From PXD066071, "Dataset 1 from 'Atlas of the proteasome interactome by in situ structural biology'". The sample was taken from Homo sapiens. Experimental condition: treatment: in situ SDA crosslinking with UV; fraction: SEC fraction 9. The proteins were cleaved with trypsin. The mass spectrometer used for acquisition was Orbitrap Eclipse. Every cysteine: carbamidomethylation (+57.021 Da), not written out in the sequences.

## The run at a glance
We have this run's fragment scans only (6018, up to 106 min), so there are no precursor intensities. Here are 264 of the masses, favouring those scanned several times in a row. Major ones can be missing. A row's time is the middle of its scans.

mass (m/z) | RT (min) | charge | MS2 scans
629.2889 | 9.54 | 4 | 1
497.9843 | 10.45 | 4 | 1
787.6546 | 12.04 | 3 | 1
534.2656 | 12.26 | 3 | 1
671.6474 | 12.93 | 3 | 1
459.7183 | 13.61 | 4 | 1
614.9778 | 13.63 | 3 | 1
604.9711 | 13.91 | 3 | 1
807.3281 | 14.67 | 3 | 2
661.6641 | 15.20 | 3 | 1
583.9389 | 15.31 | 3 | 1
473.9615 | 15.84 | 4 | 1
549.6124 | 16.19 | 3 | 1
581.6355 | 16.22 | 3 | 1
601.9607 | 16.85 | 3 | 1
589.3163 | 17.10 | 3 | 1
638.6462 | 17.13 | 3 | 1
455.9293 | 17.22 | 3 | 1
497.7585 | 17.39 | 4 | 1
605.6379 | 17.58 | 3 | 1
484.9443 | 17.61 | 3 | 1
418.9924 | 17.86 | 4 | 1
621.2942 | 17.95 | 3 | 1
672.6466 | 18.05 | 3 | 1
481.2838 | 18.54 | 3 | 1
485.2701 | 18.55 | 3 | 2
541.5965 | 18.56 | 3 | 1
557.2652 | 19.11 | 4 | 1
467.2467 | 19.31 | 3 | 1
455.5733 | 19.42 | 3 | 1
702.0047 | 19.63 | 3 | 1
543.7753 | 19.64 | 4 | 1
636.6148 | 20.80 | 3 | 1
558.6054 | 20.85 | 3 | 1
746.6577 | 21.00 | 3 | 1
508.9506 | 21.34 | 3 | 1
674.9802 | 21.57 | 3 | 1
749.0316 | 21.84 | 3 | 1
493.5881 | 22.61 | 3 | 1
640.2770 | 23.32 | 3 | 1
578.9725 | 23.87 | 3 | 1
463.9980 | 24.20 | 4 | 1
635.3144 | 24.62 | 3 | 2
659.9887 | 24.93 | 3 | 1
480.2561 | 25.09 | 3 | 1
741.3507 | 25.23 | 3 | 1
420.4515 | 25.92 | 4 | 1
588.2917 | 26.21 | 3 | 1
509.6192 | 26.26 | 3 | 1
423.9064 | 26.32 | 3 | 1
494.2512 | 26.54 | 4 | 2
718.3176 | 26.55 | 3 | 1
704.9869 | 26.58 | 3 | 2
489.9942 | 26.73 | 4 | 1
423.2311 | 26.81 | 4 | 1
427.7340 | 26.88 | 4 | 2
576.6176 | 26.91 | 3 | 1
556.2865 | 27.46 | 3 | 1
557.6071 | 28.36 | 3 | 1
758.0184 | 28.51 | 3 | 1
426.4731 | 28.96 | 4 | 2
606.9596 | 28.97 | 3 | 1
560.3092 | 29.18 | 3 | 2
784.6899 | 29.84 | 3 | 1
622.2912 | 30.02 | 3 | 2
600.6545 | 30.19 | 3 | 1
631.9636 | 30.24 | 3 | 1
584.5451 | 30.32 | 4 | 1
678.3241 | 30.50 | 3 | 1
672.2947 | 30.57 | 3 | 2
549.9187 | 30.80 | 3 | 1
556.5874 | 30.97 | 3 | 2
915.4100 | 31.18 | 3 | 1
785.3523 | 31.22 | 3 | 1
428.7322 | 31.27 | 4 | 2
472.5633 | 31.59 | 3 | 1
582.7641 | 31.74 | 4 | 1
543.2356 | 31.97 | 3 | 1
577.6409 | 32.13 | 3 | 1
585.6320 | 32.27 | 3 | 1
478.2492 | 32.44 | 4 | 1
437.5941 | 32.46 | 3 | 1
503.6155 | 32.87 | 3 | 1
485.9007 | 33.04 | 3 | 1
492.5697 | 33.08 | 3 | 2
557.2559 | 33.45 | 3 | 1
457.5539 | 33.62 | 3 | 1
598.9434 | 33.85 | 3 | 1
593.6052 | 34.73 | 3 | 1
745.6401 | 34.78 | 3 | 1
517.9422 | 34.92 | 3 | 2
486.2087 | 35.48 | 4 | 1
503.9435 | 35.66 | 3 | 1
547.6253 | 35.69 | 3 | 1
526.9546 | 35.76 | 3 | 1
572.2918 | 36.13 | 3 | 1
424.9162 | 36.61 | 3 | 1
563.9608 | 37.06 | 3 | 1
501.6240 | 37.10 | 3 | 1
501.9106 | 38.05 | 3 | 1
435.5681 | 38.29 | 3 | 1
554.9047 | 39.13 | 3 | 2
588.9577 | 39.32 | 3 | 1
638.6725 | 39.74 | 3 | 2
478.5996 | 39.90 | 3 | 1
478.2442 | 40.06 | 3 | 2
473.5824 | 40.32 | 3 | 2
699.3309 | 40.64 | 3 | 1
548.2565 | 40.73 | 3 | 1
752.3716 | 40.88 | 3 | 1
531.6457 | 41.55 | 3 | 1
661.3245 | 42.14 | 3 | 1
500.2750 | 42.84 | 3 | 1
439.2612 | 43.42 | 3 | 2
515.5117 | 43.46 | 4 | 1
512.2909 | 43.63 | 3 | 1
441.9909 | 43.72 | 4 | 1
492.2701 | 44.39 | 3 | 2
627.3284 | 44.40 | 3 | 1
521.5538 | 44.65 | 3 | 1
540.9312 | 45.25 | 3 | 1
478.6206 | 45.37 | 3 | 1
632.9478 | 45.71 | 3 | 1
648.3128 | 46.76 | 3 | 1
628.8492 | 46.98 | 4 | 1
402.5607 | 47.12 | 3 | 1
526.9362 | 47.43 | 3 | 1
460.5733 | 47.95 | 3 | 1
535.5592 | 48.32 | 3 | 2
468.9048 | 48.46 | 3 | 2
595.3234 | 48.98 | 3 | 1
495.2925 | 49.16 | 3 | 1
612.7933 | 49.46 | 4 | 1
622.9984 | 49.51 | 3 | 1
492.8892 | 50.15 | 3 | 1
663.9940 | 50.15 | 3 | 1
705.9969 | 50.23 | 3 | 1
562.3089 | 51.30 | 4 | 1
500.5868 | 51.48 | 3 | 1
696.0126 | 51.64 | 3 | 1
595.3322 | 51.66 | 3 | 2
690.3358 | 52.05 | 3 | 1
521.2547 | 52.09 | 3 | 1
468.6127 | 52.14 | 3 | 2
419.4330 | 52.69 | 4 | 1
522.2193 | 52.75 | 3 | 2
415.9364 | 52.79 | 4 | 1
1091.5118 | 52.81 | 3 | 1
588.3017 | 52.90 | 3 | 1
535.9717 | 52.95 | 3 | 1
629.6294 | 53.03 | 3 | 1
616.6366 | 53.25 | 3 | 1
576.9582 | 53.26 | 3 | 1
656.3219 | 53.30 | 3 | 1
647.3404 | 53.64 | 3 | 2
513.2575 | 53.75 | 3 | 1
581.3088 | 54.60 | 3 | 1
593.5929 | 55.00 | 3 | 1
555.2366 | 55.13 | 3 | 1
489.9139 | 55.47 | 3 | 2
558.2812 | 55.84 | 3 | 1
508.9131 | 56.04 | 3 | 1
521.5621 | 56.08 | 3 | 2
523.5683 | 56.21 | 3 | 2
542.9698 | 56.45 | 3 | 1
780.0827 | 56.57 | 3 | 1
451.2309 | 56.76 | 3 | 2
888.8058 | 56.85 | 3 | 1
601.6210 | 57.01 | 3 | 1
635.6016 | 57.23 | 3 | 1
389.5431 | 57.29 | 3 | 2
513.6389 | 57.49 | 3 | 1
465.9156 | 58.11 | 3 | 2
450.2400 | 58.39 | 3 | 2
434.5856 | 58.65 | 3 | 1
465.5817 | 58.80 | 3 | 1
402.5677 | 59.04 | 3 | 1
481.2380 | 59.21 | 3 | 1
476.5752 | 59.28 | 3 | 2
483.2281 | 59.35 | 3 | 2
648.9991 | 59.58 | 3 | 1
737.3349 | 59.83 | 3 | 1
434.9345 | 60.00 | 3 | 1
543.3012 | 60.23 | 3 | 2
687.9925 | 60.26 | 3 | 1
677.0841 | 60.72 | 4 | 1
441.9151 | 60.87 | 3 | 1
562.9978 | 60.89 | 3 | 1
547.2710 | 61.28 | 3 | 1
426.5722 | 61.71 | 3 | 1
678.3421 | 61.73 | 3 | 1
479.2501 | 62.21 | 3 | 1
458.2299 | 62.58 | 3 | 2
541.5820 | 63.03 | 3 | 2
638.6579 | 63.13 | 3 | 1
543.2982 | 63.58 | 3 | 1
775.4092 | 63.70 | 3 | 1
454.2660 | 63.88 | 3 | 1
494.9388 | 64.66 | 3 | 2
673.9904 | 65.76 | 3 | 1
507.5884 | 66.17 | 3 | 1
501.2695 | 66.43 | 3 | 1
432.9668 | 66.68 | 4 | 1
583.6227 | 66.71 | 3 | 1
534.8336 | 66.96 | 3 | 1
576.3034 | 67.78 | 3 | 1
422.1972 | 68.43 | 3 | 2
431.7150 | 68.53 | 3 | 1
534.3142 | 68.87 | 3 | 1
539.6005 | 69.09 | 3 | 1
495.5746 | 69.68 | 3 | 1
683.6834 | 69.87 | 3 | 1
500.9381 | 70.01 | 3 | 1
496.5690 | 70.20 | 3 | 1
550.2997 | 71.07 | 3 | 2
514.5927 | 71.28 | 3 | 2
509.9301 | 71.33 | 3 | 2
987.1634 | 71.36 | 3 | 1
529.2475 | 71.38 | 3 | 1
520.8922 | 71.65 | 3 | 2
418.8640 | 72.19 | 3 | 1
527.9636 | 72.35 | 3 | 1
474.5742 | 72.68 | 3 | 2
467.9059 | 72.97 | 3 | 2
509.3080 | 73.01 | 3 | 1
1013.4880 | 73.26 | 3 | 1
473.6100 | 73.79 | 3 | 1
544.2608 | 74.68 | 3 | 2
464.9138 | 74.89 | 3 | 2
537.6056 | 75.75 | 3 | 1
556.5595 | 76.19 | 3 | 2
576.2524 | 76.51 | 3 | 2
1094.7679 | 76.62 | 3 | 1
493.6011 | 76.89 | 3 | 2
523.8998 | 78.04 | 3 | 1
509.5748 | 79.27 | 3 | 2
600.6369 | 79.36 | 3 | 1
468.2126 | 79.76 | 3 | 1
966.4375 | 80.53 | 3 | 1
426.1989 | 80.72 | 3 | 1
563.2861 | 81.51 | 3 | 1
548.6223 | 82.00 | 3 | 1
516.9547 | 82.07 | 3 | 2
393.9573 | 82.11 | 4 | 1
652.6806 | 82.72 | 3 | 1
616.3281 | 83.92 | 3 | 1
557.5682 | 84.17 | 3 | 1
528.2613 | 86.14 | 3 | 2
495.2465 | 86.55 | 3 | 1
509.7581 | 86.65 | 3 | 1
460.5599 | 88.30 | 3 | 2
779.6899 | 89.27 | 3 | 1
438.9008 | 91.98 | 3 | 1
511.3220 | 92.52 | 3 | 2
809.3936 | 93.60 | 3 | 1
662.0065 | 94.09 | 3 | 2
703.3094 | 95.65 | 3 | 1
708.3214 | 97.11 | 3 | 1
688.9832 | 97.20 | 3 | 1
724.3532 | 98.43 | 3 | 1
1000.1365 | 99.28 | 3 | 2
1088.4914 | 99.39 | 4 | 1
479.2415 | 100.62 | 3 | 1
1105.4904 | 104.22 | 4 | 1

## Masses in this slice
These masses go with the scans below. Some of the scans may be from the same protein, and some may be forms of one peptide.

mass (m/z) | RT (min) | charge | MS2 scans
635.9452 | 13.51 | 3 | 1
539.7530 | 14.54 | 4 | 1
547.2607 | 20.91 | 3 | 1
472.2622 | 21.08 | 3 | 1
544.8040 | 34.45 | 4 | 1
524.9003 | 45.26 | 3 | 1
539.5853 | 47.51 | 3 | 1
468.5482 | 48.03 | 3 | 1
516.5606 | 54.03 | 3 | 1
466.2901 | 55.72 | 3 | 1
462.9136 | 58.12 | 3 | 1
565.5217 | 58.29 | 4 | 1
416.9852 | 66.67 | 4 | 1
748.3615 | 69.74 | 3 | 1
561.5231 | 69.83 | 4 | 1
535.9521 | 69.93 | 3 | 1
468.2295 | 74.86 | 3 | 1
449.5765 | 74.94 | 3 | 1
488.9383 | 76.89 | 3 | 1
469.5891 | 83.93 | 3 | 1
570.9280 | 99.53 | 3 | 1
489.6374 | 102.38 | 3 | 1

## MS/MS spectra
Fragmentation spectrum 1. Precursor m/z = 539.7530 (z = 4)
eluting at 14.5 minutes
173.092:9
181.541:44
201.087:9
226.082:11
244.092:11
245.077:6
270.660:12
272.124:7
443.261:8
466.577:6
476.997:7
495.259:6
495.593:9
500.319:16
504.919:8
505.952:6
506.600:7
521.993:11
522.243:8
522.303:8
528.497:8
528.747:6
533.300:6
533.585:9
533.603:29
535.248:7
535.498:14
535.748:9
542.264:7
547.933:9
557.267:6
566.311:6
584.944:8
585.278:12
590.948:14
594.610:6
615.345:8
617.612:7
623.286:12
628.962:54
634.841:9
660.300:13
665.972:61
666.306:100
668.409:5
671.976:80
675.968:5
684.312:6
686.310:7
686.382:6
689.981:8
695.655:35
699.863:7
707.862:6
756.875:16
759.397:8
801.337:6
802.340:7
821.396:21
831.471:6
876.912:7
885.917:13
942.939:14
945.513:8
Best match: AAENEEDEHSVNYKPPAQK
Conf.: 99%
Explained peaks: 443.26 -> y4; 270.66 -> y5²⁺; 668.41 -> y6; 831.47 -> y7; 945.51 -> y8; 566.31 -> y10²⁺; 634.84 -> y11²⁺; 466.58 -> y12³⁺; 756.88 -> y13²⁺; 504.92 -> y13³⁺; 821.40 -> y14²⁺; 547.93 -> y14³⁺; 885.92 -> y15²⁺; 590.95 -> y15³⁺; 942.94 -> y16²⁺; 628.96 -> y16³⁺; 671.98 -> y17³⁺; 695.66 -> y18³⁺; 521.99 -> y18⁴⁺; 272.12 -> b3; 876.91 -> y15-H2O²⁺; 535.25 -> precursor-H2O⁴⁺; 535.50 -> precursor-NH3⁴⁺; 522.24 -> y18⁴⁺ 13C; 535.75 -> precursor-NH3⁴⁺ 13C

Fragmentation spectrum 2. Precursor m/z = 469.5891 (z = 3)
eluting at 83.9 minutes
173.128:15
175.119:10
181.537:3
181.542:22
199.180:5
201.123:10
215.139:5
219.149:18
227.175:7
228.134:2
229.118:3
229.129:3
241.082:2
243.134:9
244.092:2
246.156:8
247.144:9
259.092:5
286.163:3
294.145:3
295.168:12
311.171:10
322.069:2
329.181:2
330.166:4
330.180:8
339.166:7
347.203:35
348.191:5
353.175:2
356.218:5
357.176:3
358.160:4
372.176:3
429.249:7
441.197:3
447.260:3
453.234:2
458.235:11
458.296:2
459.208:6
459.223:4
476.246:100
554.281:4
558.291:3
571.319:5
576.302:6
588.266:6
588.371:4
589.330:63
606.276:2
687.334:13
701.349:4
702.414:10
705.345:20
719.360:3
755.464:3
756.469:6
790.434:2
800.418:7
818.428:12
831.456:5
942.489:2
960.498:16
Best match: FVTVEELLETAR
Conf.: 99%
Explained peaks: 175.12 -> y1; 246.16 -> y2; 347.20 -> y3; 476.25 -> y4; 589.33 -> y5; 295.17 -> y5²⁺; 702.41 -> y6; 831.46 -> y7; 960.50 -> y8; 247.14 -> b2; 348.19 -> b3; 447.26 -> b4; 576.30 -> b5; 705.35 -> b6; 818.43 -> b7; 458.24 -> y4-H2O; 459.22 -> y4-NH3; 571.32 -> y5-H2O; 286.16 -> y5-H2O²⁺; 942.49 -> y8-H2O; 330.18 -> b3-H2O; 429.25 -> b4-H2O; 558.29 -> b5-H2O; 687.33 -> b6-H2O; 800.42 -> b7-H2O; 219.15 -> a2; 790.43 -> a7; 173.13 -> VT-CO internal; 199.18 -> LL-CO internal; 201.12 -> VT internal; 215.14 -> EL-CO internal; 227.18 -> LL internal; 229.12 -> VE internal; 241.08 -> EE-H2O internal; 243.13 -> EL internal; 259.09 -> EE internal; 330.17 -> TVE internal; 356.22 -> ELL internal; 358.16 -> VEE internal; 372.18 -> EEL internal; 459.21 -> TVEE internal

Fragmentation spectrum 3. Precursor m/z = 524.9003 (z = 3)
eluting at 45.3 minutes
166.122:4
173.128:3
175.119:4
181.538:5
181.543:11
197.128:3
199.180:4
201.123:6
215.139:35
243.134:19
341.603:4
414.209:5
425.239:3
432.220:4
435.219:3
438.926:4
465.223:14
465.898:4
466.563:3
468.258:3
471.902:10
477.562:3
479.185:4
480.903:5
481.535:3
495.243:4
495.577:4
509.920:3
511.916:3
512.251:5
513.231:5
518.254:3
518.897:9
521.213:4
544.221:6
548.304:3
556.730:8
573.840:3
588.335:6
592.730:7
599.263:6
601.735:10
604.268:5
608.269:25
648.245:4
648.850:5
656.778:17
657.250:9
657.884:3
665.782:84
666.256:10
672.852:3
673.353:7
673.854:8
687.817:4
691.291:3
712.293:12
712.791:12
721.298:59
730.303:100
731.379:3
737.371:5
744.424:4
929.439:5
Best match: none found

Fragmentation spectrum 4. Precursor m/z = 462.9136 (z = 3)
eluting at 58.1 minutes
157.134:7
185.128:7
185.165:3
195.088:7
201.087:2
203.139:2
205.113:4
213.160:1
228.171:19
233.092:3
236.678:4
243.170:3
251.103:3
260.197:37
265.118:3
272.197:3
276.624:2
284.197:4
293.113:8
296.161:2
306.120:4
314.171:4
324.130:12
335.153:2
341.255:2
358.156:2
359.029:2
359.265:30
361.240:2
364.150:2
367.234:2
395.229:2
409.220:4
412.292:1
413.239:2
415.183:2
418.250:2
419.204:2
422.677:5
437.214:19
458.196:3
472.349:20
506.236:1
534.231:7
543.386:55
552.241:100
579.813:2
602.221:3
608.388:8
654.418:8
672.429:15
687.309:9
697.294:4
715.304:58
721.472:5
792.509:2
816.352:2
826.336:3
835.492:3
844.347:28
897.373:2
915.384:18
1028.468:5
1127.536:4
Best match: HGEIDYEAIVKL
Conf.: 99%
Explained peaks: 260.20 -> y2; 359.27 -> y3; 472.35 -> y4; 236.68 -> y4²⁺; 543.39 -> y5; 272.20 -> y5²⁺; 672.43 -> y6; 835.49 -> y7; 418.25 -> y7²⁺; 195.09 -> b2; 324.13 -> b3; 437.21 -> b4; 552.24 -> b5; 276.62 -> b5²⁺; 715.30 -> b6; 358.16 -> b6²⁺; 844.35 -> b7; 422.68 -> b7²⁺; 915.38 -> b8; 458.20 -> b8²⁺; 1028.47 -> b9; 1127.54 -> b10; 243.17 -> y2-NH3; 341.26 -> y3-H2O; 654.42 -> y6-H2O; 306.12 -> b3-H2O; 419.20 -> b4-H2O; 534.23 -> b5-H2O; 697.29 -> b6-H2O; 826.34 -> b7-H2O; 897.37 -> b8-H2O; 409.22 -> a4; 687.31 -> a6; 816.35 -> a7; 157.13 -> AI-CO internal; 185.13 -> AI internal; 185.17 -> IV-CO internal; 201.09 -> EA internal; 213.16 -> IV internal; 228.17 -> VK internal; 265.12 -> YE-CO internal; 284.20 -> AIV internal; 293.11 -> YE internal; 296.16 -> EAI-H2O internal; 314.17 -> EAI internal; 364.15 -> YEA internal; 412.29 -> AIVK internal; 413.24 -> EAIV internal; 415.18 -> GEID internal

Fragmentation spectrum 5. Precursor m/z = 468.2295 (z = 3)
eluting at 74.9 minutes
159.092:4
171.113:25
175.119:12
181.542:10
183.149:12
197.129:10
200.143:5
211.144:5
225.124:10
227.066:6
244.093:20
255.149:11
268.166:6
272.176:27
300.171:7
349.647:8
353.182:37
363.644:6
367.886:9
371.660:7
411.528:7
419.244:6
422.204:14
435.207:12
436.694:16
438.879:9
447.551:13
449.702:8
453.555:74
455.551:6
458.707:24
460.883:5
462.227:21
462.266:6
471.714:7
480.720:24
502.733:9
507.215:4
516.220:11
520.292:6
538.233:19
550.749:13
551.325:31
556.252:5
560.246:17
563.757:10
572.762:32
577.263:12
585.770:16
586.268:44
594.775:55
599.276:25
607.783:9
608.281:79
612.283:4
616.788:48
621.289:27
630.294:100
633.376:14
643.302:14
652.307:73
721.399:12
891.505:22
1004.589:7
Best match: VALDMTTLTIMR plus a calcium ion in place of two protons (+37.947 Da), site not determined
Conf.: 90%
Explained peaks: 175.12 -> y1; 419.24 -> y3; 520.29 -> y4; 633.38 -> y5; 560.25 -> y9²⁺; 616.79 -> y10²⁺; 411.53 -> y10³⁺; 652.31 -> y11²⁺; 435.21 -> y11³⁺; 171.11 -> b2; 607.78 -> y10-H2O²⁺; 608.28 -> y10-NH3²⁺; 643.30 -> y11-H2O²⁺; 462.23 -> precursor-H2O³⁺

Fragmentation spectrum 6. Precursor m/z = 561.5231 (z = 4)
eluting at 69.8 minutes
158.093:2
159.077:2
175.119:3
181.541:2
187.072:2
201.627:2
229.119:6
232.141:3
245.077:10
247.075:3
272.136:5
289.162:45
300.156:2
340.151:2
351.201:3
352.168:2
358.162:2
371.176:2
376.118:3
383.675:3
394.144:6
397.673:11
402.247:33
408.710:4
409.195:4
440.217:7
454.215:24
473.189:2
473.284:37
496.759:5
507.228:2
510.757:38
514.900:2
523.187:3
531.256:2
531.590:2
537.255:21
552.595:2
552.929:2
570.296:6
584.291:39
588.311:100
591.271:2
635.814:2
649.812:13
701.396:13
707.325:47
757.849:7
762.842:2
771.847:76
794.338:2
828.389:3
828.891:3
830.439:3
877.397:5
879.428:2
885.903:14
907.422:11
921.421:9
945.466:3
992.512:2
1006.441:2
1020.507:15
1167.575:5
Best match: RDHQPCIIFMDEIDAIGGR
Conf.: 99%
Explained peaks: 175.12 -> y1; 232.14 -> y2; 289.16 -> y3; 402.25 -> y4; 201.63 -> y4²⁺; 473.28 -> y5; 588.31 -> y6; 701.40 -> y7; 351.20 -> y7²⁺; 830.44 -> y8; 945.47 -> y9; 272.14 -> b2; 409.20 -> b3; 537.26 -> b4; 794.34 -> b6; 397.67 -> b6²⁺; 907.42 -> b7; 454.22 -> b7²⁺; 1020.51 -> b8; 510.76 -> b8²⁺; 1167.58 -> b9; 584.29 -> b9²⁺; 649.81 -> b10²⁺; 707.33 -> b11²⁺; 771.85 -> b12²⁺; 514.90 -> b12³⁺; 828.39 -> b13²⁺; 552.60 -> b13³⁺; 885.90 -> b14²⁺; 921.42 -> b15²⁺; 158.09 -> y1-NH3; 570.30 -> y6-H2O; 762.84 -> b12-H2O²⁺; 877.40 -> b14-NH3²⁺; 879.43 -> a7; 992.51 -> a8; 159.08 -> DA-CO internal; 187.07 -> DA internal; 229.12 -> ID internal; 245.08 -> DE internal; 247.08 -> MD internal; 300.16 -> IDA internal; 340.15 -> DEI-H2O internal; 358.16 -> DEI internal; 371.18 -> PCI internal; 376.12 -> MDE internal; 394.14 -> FMD internal; 473.19 -> DEID internal; 507.23 -> IFMD internal; 523.19 -> FMDE internal; 552.93 -> b13³⁺ 13C; 828.89 -> b13²⁺ 13C

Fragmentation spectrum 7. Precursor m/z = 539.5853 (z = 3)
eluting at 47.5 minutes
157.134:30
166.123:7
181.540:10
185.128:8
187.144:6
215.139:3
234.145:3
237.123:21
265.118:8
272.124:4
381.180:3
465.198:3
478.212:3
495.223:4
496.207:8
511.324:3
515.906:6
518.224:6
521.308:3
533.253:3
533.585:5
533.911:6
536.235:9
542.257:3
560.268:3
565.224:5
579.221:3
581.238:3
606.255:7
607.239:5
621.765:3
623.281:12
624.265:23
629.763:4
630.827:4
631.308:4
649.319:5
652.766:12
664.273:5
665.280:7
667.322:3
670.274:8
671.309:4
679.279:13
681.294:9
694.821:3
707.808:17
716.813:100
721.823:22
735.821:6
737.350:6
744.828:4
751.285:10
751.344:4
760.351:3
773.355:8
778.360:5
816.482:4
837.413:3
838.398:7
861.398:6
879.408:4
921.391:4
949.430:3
Best match: no confident match

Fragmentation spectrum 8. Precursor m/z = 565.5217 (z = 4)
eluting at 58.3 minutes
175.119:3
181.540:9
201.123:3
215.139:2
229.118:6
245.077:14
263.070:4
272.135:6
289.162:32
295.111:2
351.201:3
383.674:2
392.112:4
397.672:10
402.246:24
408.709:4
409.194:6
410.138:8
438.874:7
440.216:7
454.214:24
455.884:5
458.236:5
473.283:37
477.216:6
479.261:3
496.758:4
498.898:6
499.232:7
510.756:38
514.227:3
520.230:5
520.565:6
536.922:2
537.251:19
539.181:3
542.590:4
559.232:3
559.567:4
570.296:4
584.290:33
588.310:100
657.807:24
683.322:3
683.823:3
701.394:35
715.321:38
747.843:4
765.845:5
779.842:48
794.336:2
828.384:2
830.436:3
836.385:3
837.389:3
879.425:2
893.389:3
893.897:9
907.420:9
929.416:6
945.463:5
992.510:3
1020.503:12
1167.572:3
Compared with scan 6, this peptide measures about 15.99 Da heavier. Recurring here: that scan's y3, y4, y5, y6, y7, y7²⁺, y8 and y9. Shifted by that mass, divided by the ion's charge: scan 6's b10²⁺ to 657.81, b11²⁺ to 715.32, b12²⁺ to 779.84, b12³⁺ to 520.23, b13²⁺ to 836.39.
Best match: RDHQPCIIFM(ox)DEIDAIGGR
Conf.: 99%
Explained peaks: 175.12 -> y1; 289.16 -> y3; 402.25 -> y4; 473.28 -> y5; 588.31 -> y6; 701.39 -> y7; 351.20 -> y7²⁺; 830.44 -> y8; 945.46 -> y9; 272.14 -> b2; 409.19 -> b3; 537.25 -> b4; 794.34 -> b6; 397.67 -> b6²⁺; 907.42 -> b7; 454.21 -> b7²⁺; 1020.50 -> b8; 510.76 -> b8²⁺; 1167.57 -> b9; 584.29 -> b9²⁺; 657.81 -> b10²⁺; 438.87 -> b10³⁺; 715.32 -> b11²⁺; 477.22 -> b11³⁺; 779.84 -> b12²⁺; 520.23 -> b12³⁺; 836.39 -> b13²⁺; 893.90 -> b14²⁺; 929.42 -> b15²⁺; 570.30 -> y6-H2O; 879.43 -> a7; 992.51 -> a8; 201.12 -> ID-CO internal; 229.12 -> ID internal; 245.08 -> DE internal; 263.07 -> M(ox)D internal; 295.11 -> FM(ox) internal; 392.11 -> M(ox)DE internal; 410.14 -> FM(ox)D internal; 499.23 -> QPCI internal; 539.18 -> FM(ox)DE internal; 520.57 -> b12³⁺ 13C

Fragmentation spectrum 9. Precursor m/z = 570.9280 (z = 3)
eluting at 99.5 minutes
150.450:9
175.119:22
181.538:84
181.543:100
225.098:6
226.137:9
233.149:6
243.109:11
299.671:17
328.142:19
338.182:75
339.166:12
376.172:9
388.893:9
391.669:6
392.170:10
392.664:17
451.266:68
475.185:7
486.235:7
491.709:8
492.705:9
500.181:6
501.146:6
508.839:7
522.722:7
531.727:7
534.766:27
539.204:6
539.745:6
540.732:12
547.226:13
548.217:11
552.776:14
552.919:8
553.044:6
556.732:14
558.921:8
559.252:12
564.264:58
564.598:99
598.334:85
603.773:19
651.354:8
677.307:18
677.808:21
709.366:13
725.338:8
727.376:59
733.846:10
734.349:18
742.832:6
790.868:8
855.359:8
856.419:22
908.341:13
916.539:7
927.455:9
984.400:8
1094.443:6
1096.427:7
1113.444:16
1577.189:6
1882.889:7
Best match: QNLFQEAEEFLYR with an aluminium ion in place of three protons (+23.958 Da) (unlocalised)
Conf.: 90%
Explained peaks: 175.12 -> y1; 338.18 -> y2; 451.27 -> y3; 226.14 -> y3²⁺; 598.33 -> y4; 299.67 -> y4²⁺; 727.38 -> y5; 856.42 -> y6; 927.46 -> y7; 540.73 -> y8²⁺; 243.11 -> b2; 855.36 -> b7; 984.40 -> b8; 1113.44 -> b9; 709.37 -> y5-H2O; 531.73 -> y8-H2O²⁺; 225.10 -> b2-H2O; 339.17 -> b3-NH3; 486.24 -> b4-NH3

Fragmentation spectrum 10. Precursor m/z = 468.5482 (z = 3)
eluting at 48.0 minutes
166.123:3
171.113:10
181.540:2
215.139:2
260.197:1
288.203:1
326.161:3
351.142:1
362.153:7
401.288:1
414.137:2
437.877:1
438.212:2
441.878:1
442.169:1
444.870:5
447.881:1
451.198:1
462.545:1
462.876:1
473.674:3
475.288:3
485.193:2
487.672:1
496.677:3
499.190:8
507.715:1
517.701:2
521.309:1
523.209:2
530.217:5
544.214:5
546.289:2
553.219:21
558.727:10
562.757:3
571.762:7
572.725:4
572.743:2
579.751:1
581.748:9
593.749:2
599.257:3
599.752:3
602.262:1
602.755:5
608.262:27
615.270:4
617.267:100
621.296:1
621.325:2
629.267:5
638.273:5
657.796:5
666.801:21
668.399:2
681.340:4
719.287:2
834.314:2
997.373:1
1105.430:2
Best match: AVASQLDCNFLK with a calcium ion in place of two protons (+37.947 Da); the site is not settled
Conf.: 90%
Explained peaks: 260.20 -> y2; 521.31 -> y4; 681.34 -> y5; 834.31 -> y6; 581.75 -> y9²⁺; 617.27 -> y10²⁺; 666.80 -> y11²⁺; 444.87 -> y11³⁺; 171.11 -> b2; 997.37 -> b9; 572.74 -> y9-H2O²⁺; 608.26 -> y10-H2O²⁺; 657.80 -> y11-H2O²⁺; 462.55 -> precursor-H2O³⁺; 462.88 -> precursor-NH3³⁺

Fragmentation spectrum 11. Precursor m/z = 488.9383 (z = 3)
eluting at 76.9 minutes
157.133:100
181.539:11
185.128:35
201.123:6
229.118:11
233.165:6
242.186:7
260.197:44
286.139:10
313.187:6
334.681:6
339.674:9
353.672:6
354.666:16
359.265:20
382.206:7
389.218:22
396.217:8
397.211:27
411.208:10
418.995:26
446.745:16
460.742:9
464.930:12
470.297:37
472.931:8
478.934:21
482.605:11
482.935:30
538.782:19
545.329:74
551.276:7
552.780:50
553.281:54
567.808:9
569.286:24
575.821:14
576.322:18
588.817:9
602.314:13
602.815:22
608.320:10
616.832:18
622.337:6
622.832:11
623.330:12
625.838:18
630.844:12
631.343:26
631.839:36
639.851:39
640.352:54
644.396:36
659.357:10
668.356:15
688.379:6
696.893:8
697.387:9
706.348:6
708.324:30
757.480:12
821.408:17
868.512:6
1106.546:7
Best match: no peptide assigned

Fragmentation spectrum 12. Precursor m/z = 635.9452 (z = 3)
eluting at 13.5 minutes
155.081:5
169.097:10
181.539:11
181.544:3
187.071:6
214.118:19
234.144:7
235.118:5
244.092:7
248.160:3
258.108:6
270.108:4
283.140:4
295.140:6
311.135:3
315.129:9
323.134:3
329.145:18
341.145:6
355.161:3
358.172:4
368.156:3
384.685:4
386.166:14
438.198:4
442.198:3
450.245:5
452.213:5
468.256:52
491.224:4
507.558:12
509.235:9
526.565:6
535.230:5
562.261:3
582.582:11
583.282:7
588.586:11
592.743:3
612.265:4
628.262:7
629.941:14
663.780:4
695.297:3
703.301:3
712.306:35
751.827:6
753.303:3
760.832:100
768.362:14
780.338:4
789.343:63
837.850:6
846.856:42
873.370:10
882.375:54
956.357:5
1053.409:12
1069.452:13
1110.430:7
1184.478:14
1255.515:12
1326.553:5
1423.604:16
Best match: AAADGPPAADGEDGQDPHSK
Conf.: 99%
Explained peaks: 234.14 -> y2; 468.26 -> y4; 583.28 -> y5; 768.36 -> y7; 384.69 -> y7²⁺; 442.20 -> y8²⁺; 1069.45 -> y10; 535.23 -> y10²⁺; 1184.48 -> y11; 592.74 -> y11²⁺; 1255.52 -> y12; 628.26 -> y12²⁺; 1326.55 -> y13; 663.78 -> y13²⁺; 1423.60 -> y14; 712.31 -> y14²⁺; 760.83 -> y15²⁺; 789.34 -> y16²⁺; 846.86 -> y17²⁺; 882.38 -> y18²⁺; 588.59 -> y18³⁺; 612.27 -> y19³⁺; 214.12 -> b3; 329.15 -> b4; 386.17 -> b5; 450.25 -> y4-H2O; 283.14 -> y5-H2O²⁺; 703.30 -> y14-H2O²⁺; 751.83 -> y15-H2O²⁺; 780.34 -> y16-H2O²⁺; 837.85 -> y17-H2O²⁺; 873.37 -> y18-H2O²⁺; 311.14 -> b4-H2O; 368.16 -> b5-H2O; 562.26 -> b7-H2O; 358.17 -> a5; 629.94 -> precursor-H2O³⁺; 155.08 -> GP internal; 169.10 -> PA internal; 187.07 -> AD internal; 235.12 -> PH internal; 244.09 -> QD internal; 258.11 -> AAD internal; 270.11 -> DGP internal; 315.13 -> AADG internal; 341.15 -> QDP internal; 355.16 -> PAAD internal; 452.21 -> PPAAD internal; 509.24 -> PPAADG internal

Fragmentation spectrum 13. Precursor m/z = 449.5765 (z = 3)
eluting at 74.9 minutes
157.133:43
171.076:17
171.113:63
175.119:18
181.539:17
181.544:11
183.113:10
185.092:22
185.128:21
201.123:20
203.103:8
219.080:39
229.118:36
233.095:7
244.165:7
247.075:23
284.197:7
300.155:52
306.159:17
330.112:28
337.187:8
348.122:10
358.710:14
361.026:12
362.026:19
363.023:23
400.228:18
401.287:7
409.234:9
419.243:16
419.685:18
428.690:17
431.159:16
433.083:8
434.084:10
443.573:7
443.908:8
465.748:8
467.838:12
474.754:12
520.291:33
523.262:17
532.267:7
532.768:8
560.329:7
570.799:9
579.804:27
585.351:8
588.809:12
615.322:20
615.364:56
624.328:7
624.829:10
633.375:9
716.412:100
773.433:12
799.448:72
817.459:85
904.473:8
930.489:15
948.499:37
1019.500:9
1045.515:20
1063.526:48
Best match: no peptide assigned

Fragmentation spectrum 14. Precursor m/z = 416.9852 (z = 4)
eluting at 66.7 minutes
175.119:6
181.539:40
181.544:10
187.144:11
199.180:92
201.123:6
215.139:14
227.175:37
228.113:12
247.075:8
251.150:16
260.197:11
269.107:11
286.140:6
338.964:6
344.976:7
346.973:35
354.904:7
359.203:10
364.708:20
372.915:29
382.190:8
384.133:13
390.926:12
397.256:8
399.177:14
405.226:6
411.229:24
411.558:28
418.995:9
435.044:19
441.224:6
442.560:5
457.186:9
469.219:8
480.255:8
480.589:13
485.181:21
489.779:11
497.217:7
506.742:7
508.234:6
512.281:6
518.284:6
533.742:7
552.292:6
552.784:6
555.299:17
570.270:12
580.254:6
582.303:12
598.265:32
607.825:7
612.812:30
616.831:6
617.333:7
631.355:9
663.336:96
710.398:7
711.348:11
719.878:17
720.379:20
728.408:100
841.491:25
Best match: ILLTDMHLPSFHLK
Conf.: 99%
Explained peaks: 260.20 -> y2; 397.26 -> y3; 631.36 -> y5; 728.41 -> y6; 364.71 -> y6²⁺; 841.49 -> y7; 489.78 -> y8²⁺; 555.30 -> y9²⁺; 612.81 -> y10²⁺; 663.34 -> y11²⁺; 442.56 -> y11³⁺; 719.88 -> y12²⁺; 480.26 -> y12³⁺; 227.18 -> b2; 710.40 -> y6-H2O; 199.18 -> a2; 187.14 -> LT-CO internal; 215.14 -> LT internal; 247.08 -> DM internal; 251.15 -> HL internal; 269.11 -> MH internal; 382.19 -> MHL internal; 384.13 -> DMH internal; 469.22 -> PSFH internal; 485.18 -> TDMH internal; 497.22 -> DMHL internal; 582.30 -> PSFHL internal; 480.59 -> y12³⁺ 13C; 720.38 -> y12²⁺ 13C

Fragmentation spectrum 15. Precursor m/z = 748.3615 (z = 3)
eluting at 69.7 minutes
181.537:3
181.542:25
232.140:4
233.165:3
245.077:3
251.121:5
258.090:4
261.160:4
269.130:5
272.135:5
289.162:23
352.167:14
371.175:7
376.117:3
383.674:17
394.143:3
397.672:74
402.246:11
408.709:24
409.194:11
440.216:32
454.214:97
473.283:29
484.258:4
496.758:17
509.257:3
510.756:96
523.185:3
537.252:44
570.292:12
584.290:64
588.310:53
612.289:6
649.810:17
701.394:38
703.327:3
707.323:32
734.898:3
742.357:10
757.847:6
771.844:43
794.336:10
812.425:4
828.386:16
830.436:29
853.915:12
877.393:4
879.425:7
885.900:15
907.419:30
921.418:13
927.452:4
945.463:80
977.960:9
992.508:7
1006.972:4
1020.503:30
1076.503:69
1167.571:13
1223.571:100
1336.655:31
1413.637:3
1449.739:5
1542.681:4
The same neutral mass as scan 6, in a different charge state and at about the same time. Shared peaks include scan 6's y2, y3, y4, y5, y6, y7, y8 and y9.
Best match: RDHQPCIIFMDEIDAIGGR
Conf.: 99%
Explained peaks: 232.14 -> y2; 289.16 -> y3; 402.25 -> y4; 473.28 -> y5; 588.31 -> y6; 701.39 -> y7; 830.44 -> y8; 945.46 -> y9; 1076.50 -> y10; 1223.57 -> y11; 612.29 -> y11²⁺; 1336.66 -> y12; 1449.74 -> y13; 853.92 -> y15²⁺; 272.14 -> b2; 409.19 -> b3; 537.25 -> b4; 269.13 -> b4²⁺; 794.34 -> b6; 397.67 -> b6²⁺; 907.42 -> b7; 454.21 -> b7²⁺; 1020.50 -> b8; 510.76 -> b8²⁺; 1167.57 -> b9; 584.29 -> b9²⁺; 649.81 -> b10²⁺; 1413.64 -> b11; 707.32 -> b11²⁺; 1542.68 -> b12; 771.84 -> b12²⁺; 828.39 -> b13²⁺; 885.90 -> b14²⁺; 921.42 -> b15²⁺; 977.96 -> b16²⁺; 812.43 -> y8-H2O; 927.45 -> y9-H2O; 877.39 -> b14-NH3²⁺; 509.26 -> a4; 879.43 -> a7; 992.51 -> a8; 742.36 -> precursor-H2O³⁺; 233.17 -> IF-CO internal; 245.08 -> DE internal; 258.09 -> PC internal; 261.16 -> IF internal; 371.18 -> PCI internal; 376.12 -> MDE internal; 394.14 -> FMD internal; 484.26 -> PCII internal; 523.19 -> FMDE internal

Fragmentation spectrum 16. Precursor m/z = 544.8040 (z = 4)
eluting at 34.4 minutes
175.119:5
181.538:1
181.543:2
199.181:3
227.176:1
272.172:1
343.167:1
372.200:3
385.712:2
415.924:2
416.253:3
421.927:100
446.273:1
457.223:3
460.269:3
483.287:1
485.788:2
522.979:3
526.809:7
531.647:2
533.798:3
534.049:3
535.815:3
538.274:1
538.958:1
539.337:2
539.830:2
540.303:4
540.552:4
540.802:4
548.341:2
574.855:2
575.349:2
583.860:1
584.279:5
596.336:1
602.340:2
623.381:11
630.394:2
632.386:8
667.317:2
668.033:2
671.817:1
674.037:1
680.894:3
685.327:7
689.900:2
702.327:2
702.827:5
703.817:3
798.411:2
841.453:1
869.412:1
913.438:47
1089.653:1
Best match: TNRPDTLDPALLRPGRLDR
Conf.: 90%
Explained peaks: 175.12 -> y1; 548.34 -> y9²⁺; 583.86 -> y10²⁺; 632.39 -> y11²⁺; 421.93 -> y11³⁺; 689.90 -> y12²⁺; 460.27 -> y12³⁺; 531.65 -> y14³⁺; 602.34 -> y16³⁺; 372.20 -> b3; 584.28 -> b5; 685.33 -> b6; 343.17 -> b6²⁺; 798.41 -> b7; 913.44 -> b8; 457.22 -> b8²⁺; 668.03 -> b18³⁺; 483.29 -> y8-NH3²⁺; 539.34 -> y9-H2O²⁺; 539.83 -> y9-NH3²⁺; 574.86 -> y10-H2O²⁺; 575.35 -> y10-NH3²⁺; 623.38 -> y11-H2O²⁺; 680.89 -> y12-H2O²⁺; 667.32 -> b6-H2O; 540.30 -> precursor-H2O⁴⁺; 540.55 -> precursor-NH3⁴⁺; 199.18 -> LL-CO internal; 227.18 -> LL internal; 540.80 -> precursor-NH3⁴⁺ 13C

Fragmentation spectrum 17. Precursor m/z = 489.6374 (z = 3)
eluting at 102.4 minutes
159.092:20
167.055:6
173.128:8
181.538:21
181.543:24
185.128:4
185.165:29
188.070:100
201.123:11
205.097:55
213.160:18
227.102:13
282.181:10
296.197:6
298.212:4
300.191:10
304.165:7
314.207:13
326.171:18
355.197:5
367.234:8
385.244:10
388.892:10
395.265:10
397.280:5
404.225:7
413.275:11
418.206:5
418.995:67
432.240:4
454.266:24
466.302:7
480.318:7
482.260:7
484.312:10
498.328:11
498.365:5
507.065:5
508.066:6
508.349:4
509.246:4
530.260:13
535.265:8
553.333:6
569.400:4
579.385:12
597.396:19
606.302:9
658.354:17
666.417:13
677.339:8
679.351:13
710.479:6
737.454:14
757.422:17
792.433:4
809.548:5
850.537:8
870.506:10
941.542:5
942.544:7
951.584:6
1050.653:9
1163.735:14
Best match: VLSLLALVKPEVW
Conf.: 99%
Explained peaks: 205.10 -> y1; 304.17 -> y2; 530.26 -> y4; 658.35 -> y5; 757.42 -> y6; 870.51 -> y7; 941.54 -> y8; 213.16 -> b2; 300.19 -> b3; 413.28 -> b4; 597.40 -> b6; 710.48 -> b7; 809.55 -> b8; 1163.74 -> b11; 282.18 -> b3-H2O; 395.27 -> b4-H2O; 508.35 -> b5-H2O; 579.39 -> b6-H2O; 185.17 -> a2; 569.40 -> a6; 296.20 -> LSL-H2O internal; 298.21 -> LLA internal; 314.21 -> LSL internal; 326.17 -> PEV internal; 355.20 -> KPE internal; 385.24 -> SLLA internal; 397.28 -> LALV internal; 454.27 -> VKPE internal; 159.09 -> imm(W)

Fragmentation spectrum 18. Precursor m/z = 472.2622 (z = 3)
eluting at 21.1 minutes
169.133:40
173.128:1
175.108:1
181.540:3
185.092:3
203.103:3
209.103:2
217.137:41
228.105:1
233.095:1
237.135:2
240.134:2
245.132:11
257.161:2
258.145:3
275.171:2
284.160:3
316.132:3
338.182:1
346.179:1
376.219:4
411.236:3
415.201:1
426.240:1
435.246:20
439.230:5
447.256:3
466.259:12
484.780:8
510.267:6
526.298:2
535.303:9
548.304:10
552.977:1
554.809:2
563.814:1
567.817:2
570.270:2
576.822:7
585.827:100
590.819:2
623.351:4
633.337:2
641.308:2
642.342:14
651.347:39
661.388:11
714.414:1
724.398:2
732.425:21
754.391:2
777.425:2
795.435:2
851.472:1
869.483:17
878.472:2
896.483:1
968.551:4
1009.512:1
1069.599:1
Best match: LMTTVHAITATQK
Conf.: 99%
Explained peaks: 275.17 -> y2; 376.22 -> y3; 447.26 -> y4; 548.30 -> y5; 661.39 -> y6; 732.43 -> y7; 869.48 -> y8; 435.25 -> y8²⁺; 968.55 -> y9; 484.78 -> y9²⁺; 1069.60 -> y10; 535.30 -> y10²⁺; 585.83 -> y11²⁺; 651.35 -> y12²⁺; 245.13 -> b2; 346.18 -> b3; 754.39 -> b7; 257.16 -> y2-H2O; 258.15 -> y2-NH3; 714.41 -> y7-H2O; 851.47 -> y8-H2O; 426.24 -> y8-H2O²⁺; 526.30 -> y10-H2O²⁺; 576.82 -> y11-H2O²⁺; 642.34 -> y12-H2O²⁺; 217.14 -> a2; 466.26 -> precursor-H2O³⁺; 175.11 -> TT-CO internal; 185.09 -> TT-H2O internal; 203.10 -> TT internal; 209.10 -> HA internal; 233.10 -> MT internal; 237.14 -> VH internal; 338.18 -> TVH internal; 439.23 -> TTVH internal

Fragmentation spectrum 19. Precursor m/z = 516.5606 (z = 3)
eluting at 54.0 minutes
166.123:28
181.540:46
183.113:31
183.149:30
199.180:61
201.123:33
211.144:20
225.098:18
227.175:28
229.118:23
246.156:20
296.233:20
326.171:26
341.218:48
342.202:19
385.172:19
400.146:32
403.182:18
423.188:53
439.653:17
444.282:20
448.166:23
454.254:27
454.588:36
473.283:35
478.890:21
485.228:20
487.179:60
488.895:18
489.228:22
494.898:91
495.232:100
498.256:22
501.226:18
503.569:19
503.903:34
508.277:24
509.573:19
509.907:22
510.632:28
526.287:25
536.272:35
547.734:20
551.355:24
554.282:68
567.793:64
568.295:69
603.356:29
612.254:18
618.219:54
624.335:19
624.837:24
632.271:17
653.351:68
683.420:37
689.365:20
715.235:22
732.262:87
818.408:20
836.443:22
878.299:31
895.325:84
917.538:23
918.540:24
Best match: EVDPLVYNMSHED
Conf.: 99%
Explained peaks: 400.15 -> y3; 487.18 -> y4; 618.22 -> y5; 732.26 -> y6; 895.33 -> y7; 448.17 -> y7²⁺; 229.12 -> b2; 554.28 -> b5; 653.35 -> b6; 715.24 -> y6-NH3; 878.30 -> y7-NH3; 439.65 -> y7-NH3²⁺; 423.19 -> b4-H2O; 536.27 -> b5-H2O; 201.12 -> a2; 526.29 -> a5; 326.17 -> DPL internal

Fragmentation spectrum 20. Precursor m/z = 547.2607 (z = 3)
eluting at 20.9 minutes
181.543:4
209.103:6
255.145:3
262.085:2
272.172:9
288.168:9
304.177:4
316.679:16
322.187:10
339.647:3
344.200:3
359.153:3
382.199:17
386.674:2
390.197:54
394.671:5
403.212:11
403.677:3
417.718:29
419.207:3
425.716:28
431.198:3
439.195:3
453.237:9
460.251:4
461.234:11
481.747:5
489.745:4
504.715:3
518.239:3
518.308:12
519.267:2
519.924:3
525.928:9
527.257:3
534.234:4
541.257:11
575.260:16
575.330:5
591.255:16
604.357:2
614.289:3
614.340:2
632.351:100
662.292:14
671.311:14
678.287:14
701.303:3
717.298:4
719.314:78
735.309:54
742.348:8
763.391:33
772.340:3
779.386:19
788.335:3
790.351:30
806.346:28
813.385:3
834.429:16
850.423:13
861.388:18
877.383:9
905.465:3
Best match: HALPVGGMAAGSGDM(ox)PR
Conf.: 98%
Explained peaks: 272.17 -> y2; 419.21 -> y3; 534.23 -> y4; 591.26 -> y5; 678.29 -> y6; 339.65 -> y6²⁺; 735.31 -> y7; 806.35 -> y8; 403.68 -> y8²⁺; 877.38 -> y9; 439.20 -> y9²⁺; 504.72 -> y10²⁺; 209.10 -> b2; 322.19 -> b3; 518.31 -> b5; 575.33 -> b6; 288.17 -> b6²⁺; 632.35 -> b7; 316.68 -> b7²⁺; 763.39 -> b8; 382.20 -> b8²⁺; 834.43 -> b9; 417.72 -> b9²⁺; 905.47 -> b10; 453.24 -> b10²⁺; 481.75 -> b11²⁺; 255.15 -> y2-NH3; 527.26 -> y5-CH4SO; 614.29 -> y6-CH4SO; 671.31 -> y7-CH4SO; 717.30 -> y7-H2O; 359.15 -> y7-H2O²⁺; 742.35 -> y8-CH4SO; 788.34 -> y8-H2O; 394.67 -> y8-H2O²⁺; 813.39 -> y9-CH4SO; 304.18 -> b3-H2O; 614.34 -> b7-H2O; 604.36 -> a7; 525.93 -> precursor-CH4SO³⁺; 541.26 -> precursor-H2O³⁺

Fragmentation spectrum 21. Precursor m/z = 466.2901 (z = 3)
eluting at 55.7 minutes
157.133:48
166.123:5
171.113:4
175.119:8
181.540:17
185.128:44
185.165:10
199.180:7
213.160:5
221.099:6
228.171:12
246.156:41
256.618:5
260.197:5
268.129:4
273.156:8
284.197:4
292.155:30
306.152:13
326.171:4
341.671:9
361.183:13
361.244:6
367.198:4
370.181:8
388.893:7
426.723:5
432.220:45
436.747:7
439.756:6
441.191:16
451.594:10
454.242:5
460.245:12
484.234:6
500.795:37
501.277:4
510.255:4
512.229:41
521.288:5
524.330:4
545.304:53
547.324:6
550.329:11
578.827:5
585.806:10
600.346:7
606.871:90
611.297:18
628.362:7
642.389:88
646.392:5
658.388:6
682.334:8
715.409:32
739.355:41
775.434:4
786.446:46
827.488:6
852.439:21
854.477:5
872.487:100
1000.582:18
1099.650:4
Best match: LALVKPEVWTLK
Conf.: 99%
Explained peaks: 260.20 -> y2; 361.24 -> y3; 547.32 -> y4; 646.39 -> y5; 775.43 -> y6; 872.49 -> y7; 436.75 -> y7²⁺; 1000.58 -> y8; 500.80 -> y8²⁺; 1099.65 -> y9; 550.33 -> y9²⁺; 606.87 -> y10²⁺; 642.39 -> y11²⁺; 185.13 -> b2; 854.48 -> y7-H2O; 157.13 -> a2; 185.17 -> LV-CO internal; 213.16 -> LV internal; 228.17 -> VK internal; 284.20 -> ALV internal; 326.17 -> PEV internal

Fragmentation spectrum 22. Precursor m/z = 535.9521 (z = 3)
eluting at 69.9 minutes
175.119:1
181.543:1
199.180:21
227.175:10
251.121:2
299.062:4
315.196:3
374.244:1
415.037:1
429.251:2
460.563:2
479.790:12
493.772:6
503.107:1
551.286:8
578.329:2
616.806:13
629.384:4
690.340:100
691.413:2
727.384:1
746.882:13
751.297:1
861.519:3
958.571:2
Best match: IIFMDEIDAIGGRR
Conf.: 99%
Explained peaks: 175.12 -> y1; 629.38 -> y6; 315.20 -> y6²⁺; 429.25 -> y8²⁺; 493.77 -> y9²⁺; 551.29 -> y10²⁺; 616.81 -> y11²⁺; 690.34 -> y12²⁺; 460.56 -> y12³⁺; 746.88 -> y13²⁺; 227.18 -> b2; 374.24 -> b3; 727.38 -> y7-NH3; 199.18 -> a2

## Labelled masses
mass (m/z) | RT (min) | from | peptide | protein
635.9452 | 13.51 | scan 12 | AAADGPPAADGEDGQDPHSK | TXNDC5
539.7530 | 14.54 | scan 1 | AAENEEDEHSVNYKPPAQK | ARHGDIA
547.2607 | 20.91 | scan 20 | HALPVGGMAAGSGDM(ox)PR | TCP11L1
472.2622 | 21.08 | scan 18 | LMTTVHAITATQK | GAPDH
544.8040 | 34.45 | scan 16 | TNRPDTLDPALLRPGRLDR | PSMC6
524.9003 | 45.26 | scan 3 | not assigned | -
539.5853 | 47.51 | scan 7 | not assigned | -
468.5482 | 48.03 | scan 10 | AVASQLDCNFLK + a calcium ion in place of two protons (+37.947 Da) (site open) | PSMC6
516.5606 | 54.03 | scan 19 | EVDPLVYNMSHED | PSMC6
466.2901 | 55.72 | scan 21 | LALVKPEVWTLK | PSME2
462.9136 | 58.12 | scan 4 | HGEIDYEAIVKL | PSMC6
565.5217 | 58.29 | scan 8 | RDHQPCIIFM(ox)DEIDAIGGR | PSMC6
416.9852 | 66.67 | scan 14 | ILLTDMHLPSFHLK | TCP11L1
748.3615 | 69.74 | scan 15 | RDHQPCIIFMDEIDAIGGR | PSMC6
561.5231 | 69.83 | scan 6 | RDHQPCIIFMDEIDAIGGR | PSMC6
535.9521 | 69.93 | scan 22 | IIFMDEIDAIGGRR | PSMC6
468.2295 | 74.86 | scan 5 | VALDMTTLTIMR, carrying a calcium ion in place of two protons (+37.947 Da) at an undetermined site | PSMC6
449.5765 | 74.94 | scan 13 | not assigned | -
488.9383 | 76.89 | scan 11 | not assigned | -
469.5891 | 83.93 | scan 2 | FVTVEELLETAR | TCP11L1
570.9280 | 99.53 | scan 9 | QNLFQEAEEFLYR plus an aluminium ion in place of three protons (+23.958 Da), site not determined | PSME2
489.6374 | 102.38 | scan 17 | VLSLLALVKPEVW | PSME2

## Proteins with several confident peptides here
- Scans 2, 14 and 20: 3 peptides of T-complex protein 11-like protein 1 (TCP11L1, Q9NUJ3). These scans cover residues 60-71, 282-298 and 377-390 of its 509 residues.
- Scans 4, 5, 6, 8, 10, 15, 16, 19 and 22: 7 peptides of 26S proteasome regulatory subunit 10B (PSMC6, P62333). These scans cover residues 98-109, 114-126, 186-197, 223-242, 279-297 and 323-334 of its 389 residues.
- Scans 9, 17 and 21: 3 peptides of Proteasome activator complex subunit 2 (PSME2, Q9UL46). These scans cover residues 22-34 and 100-115 of its 239 residues.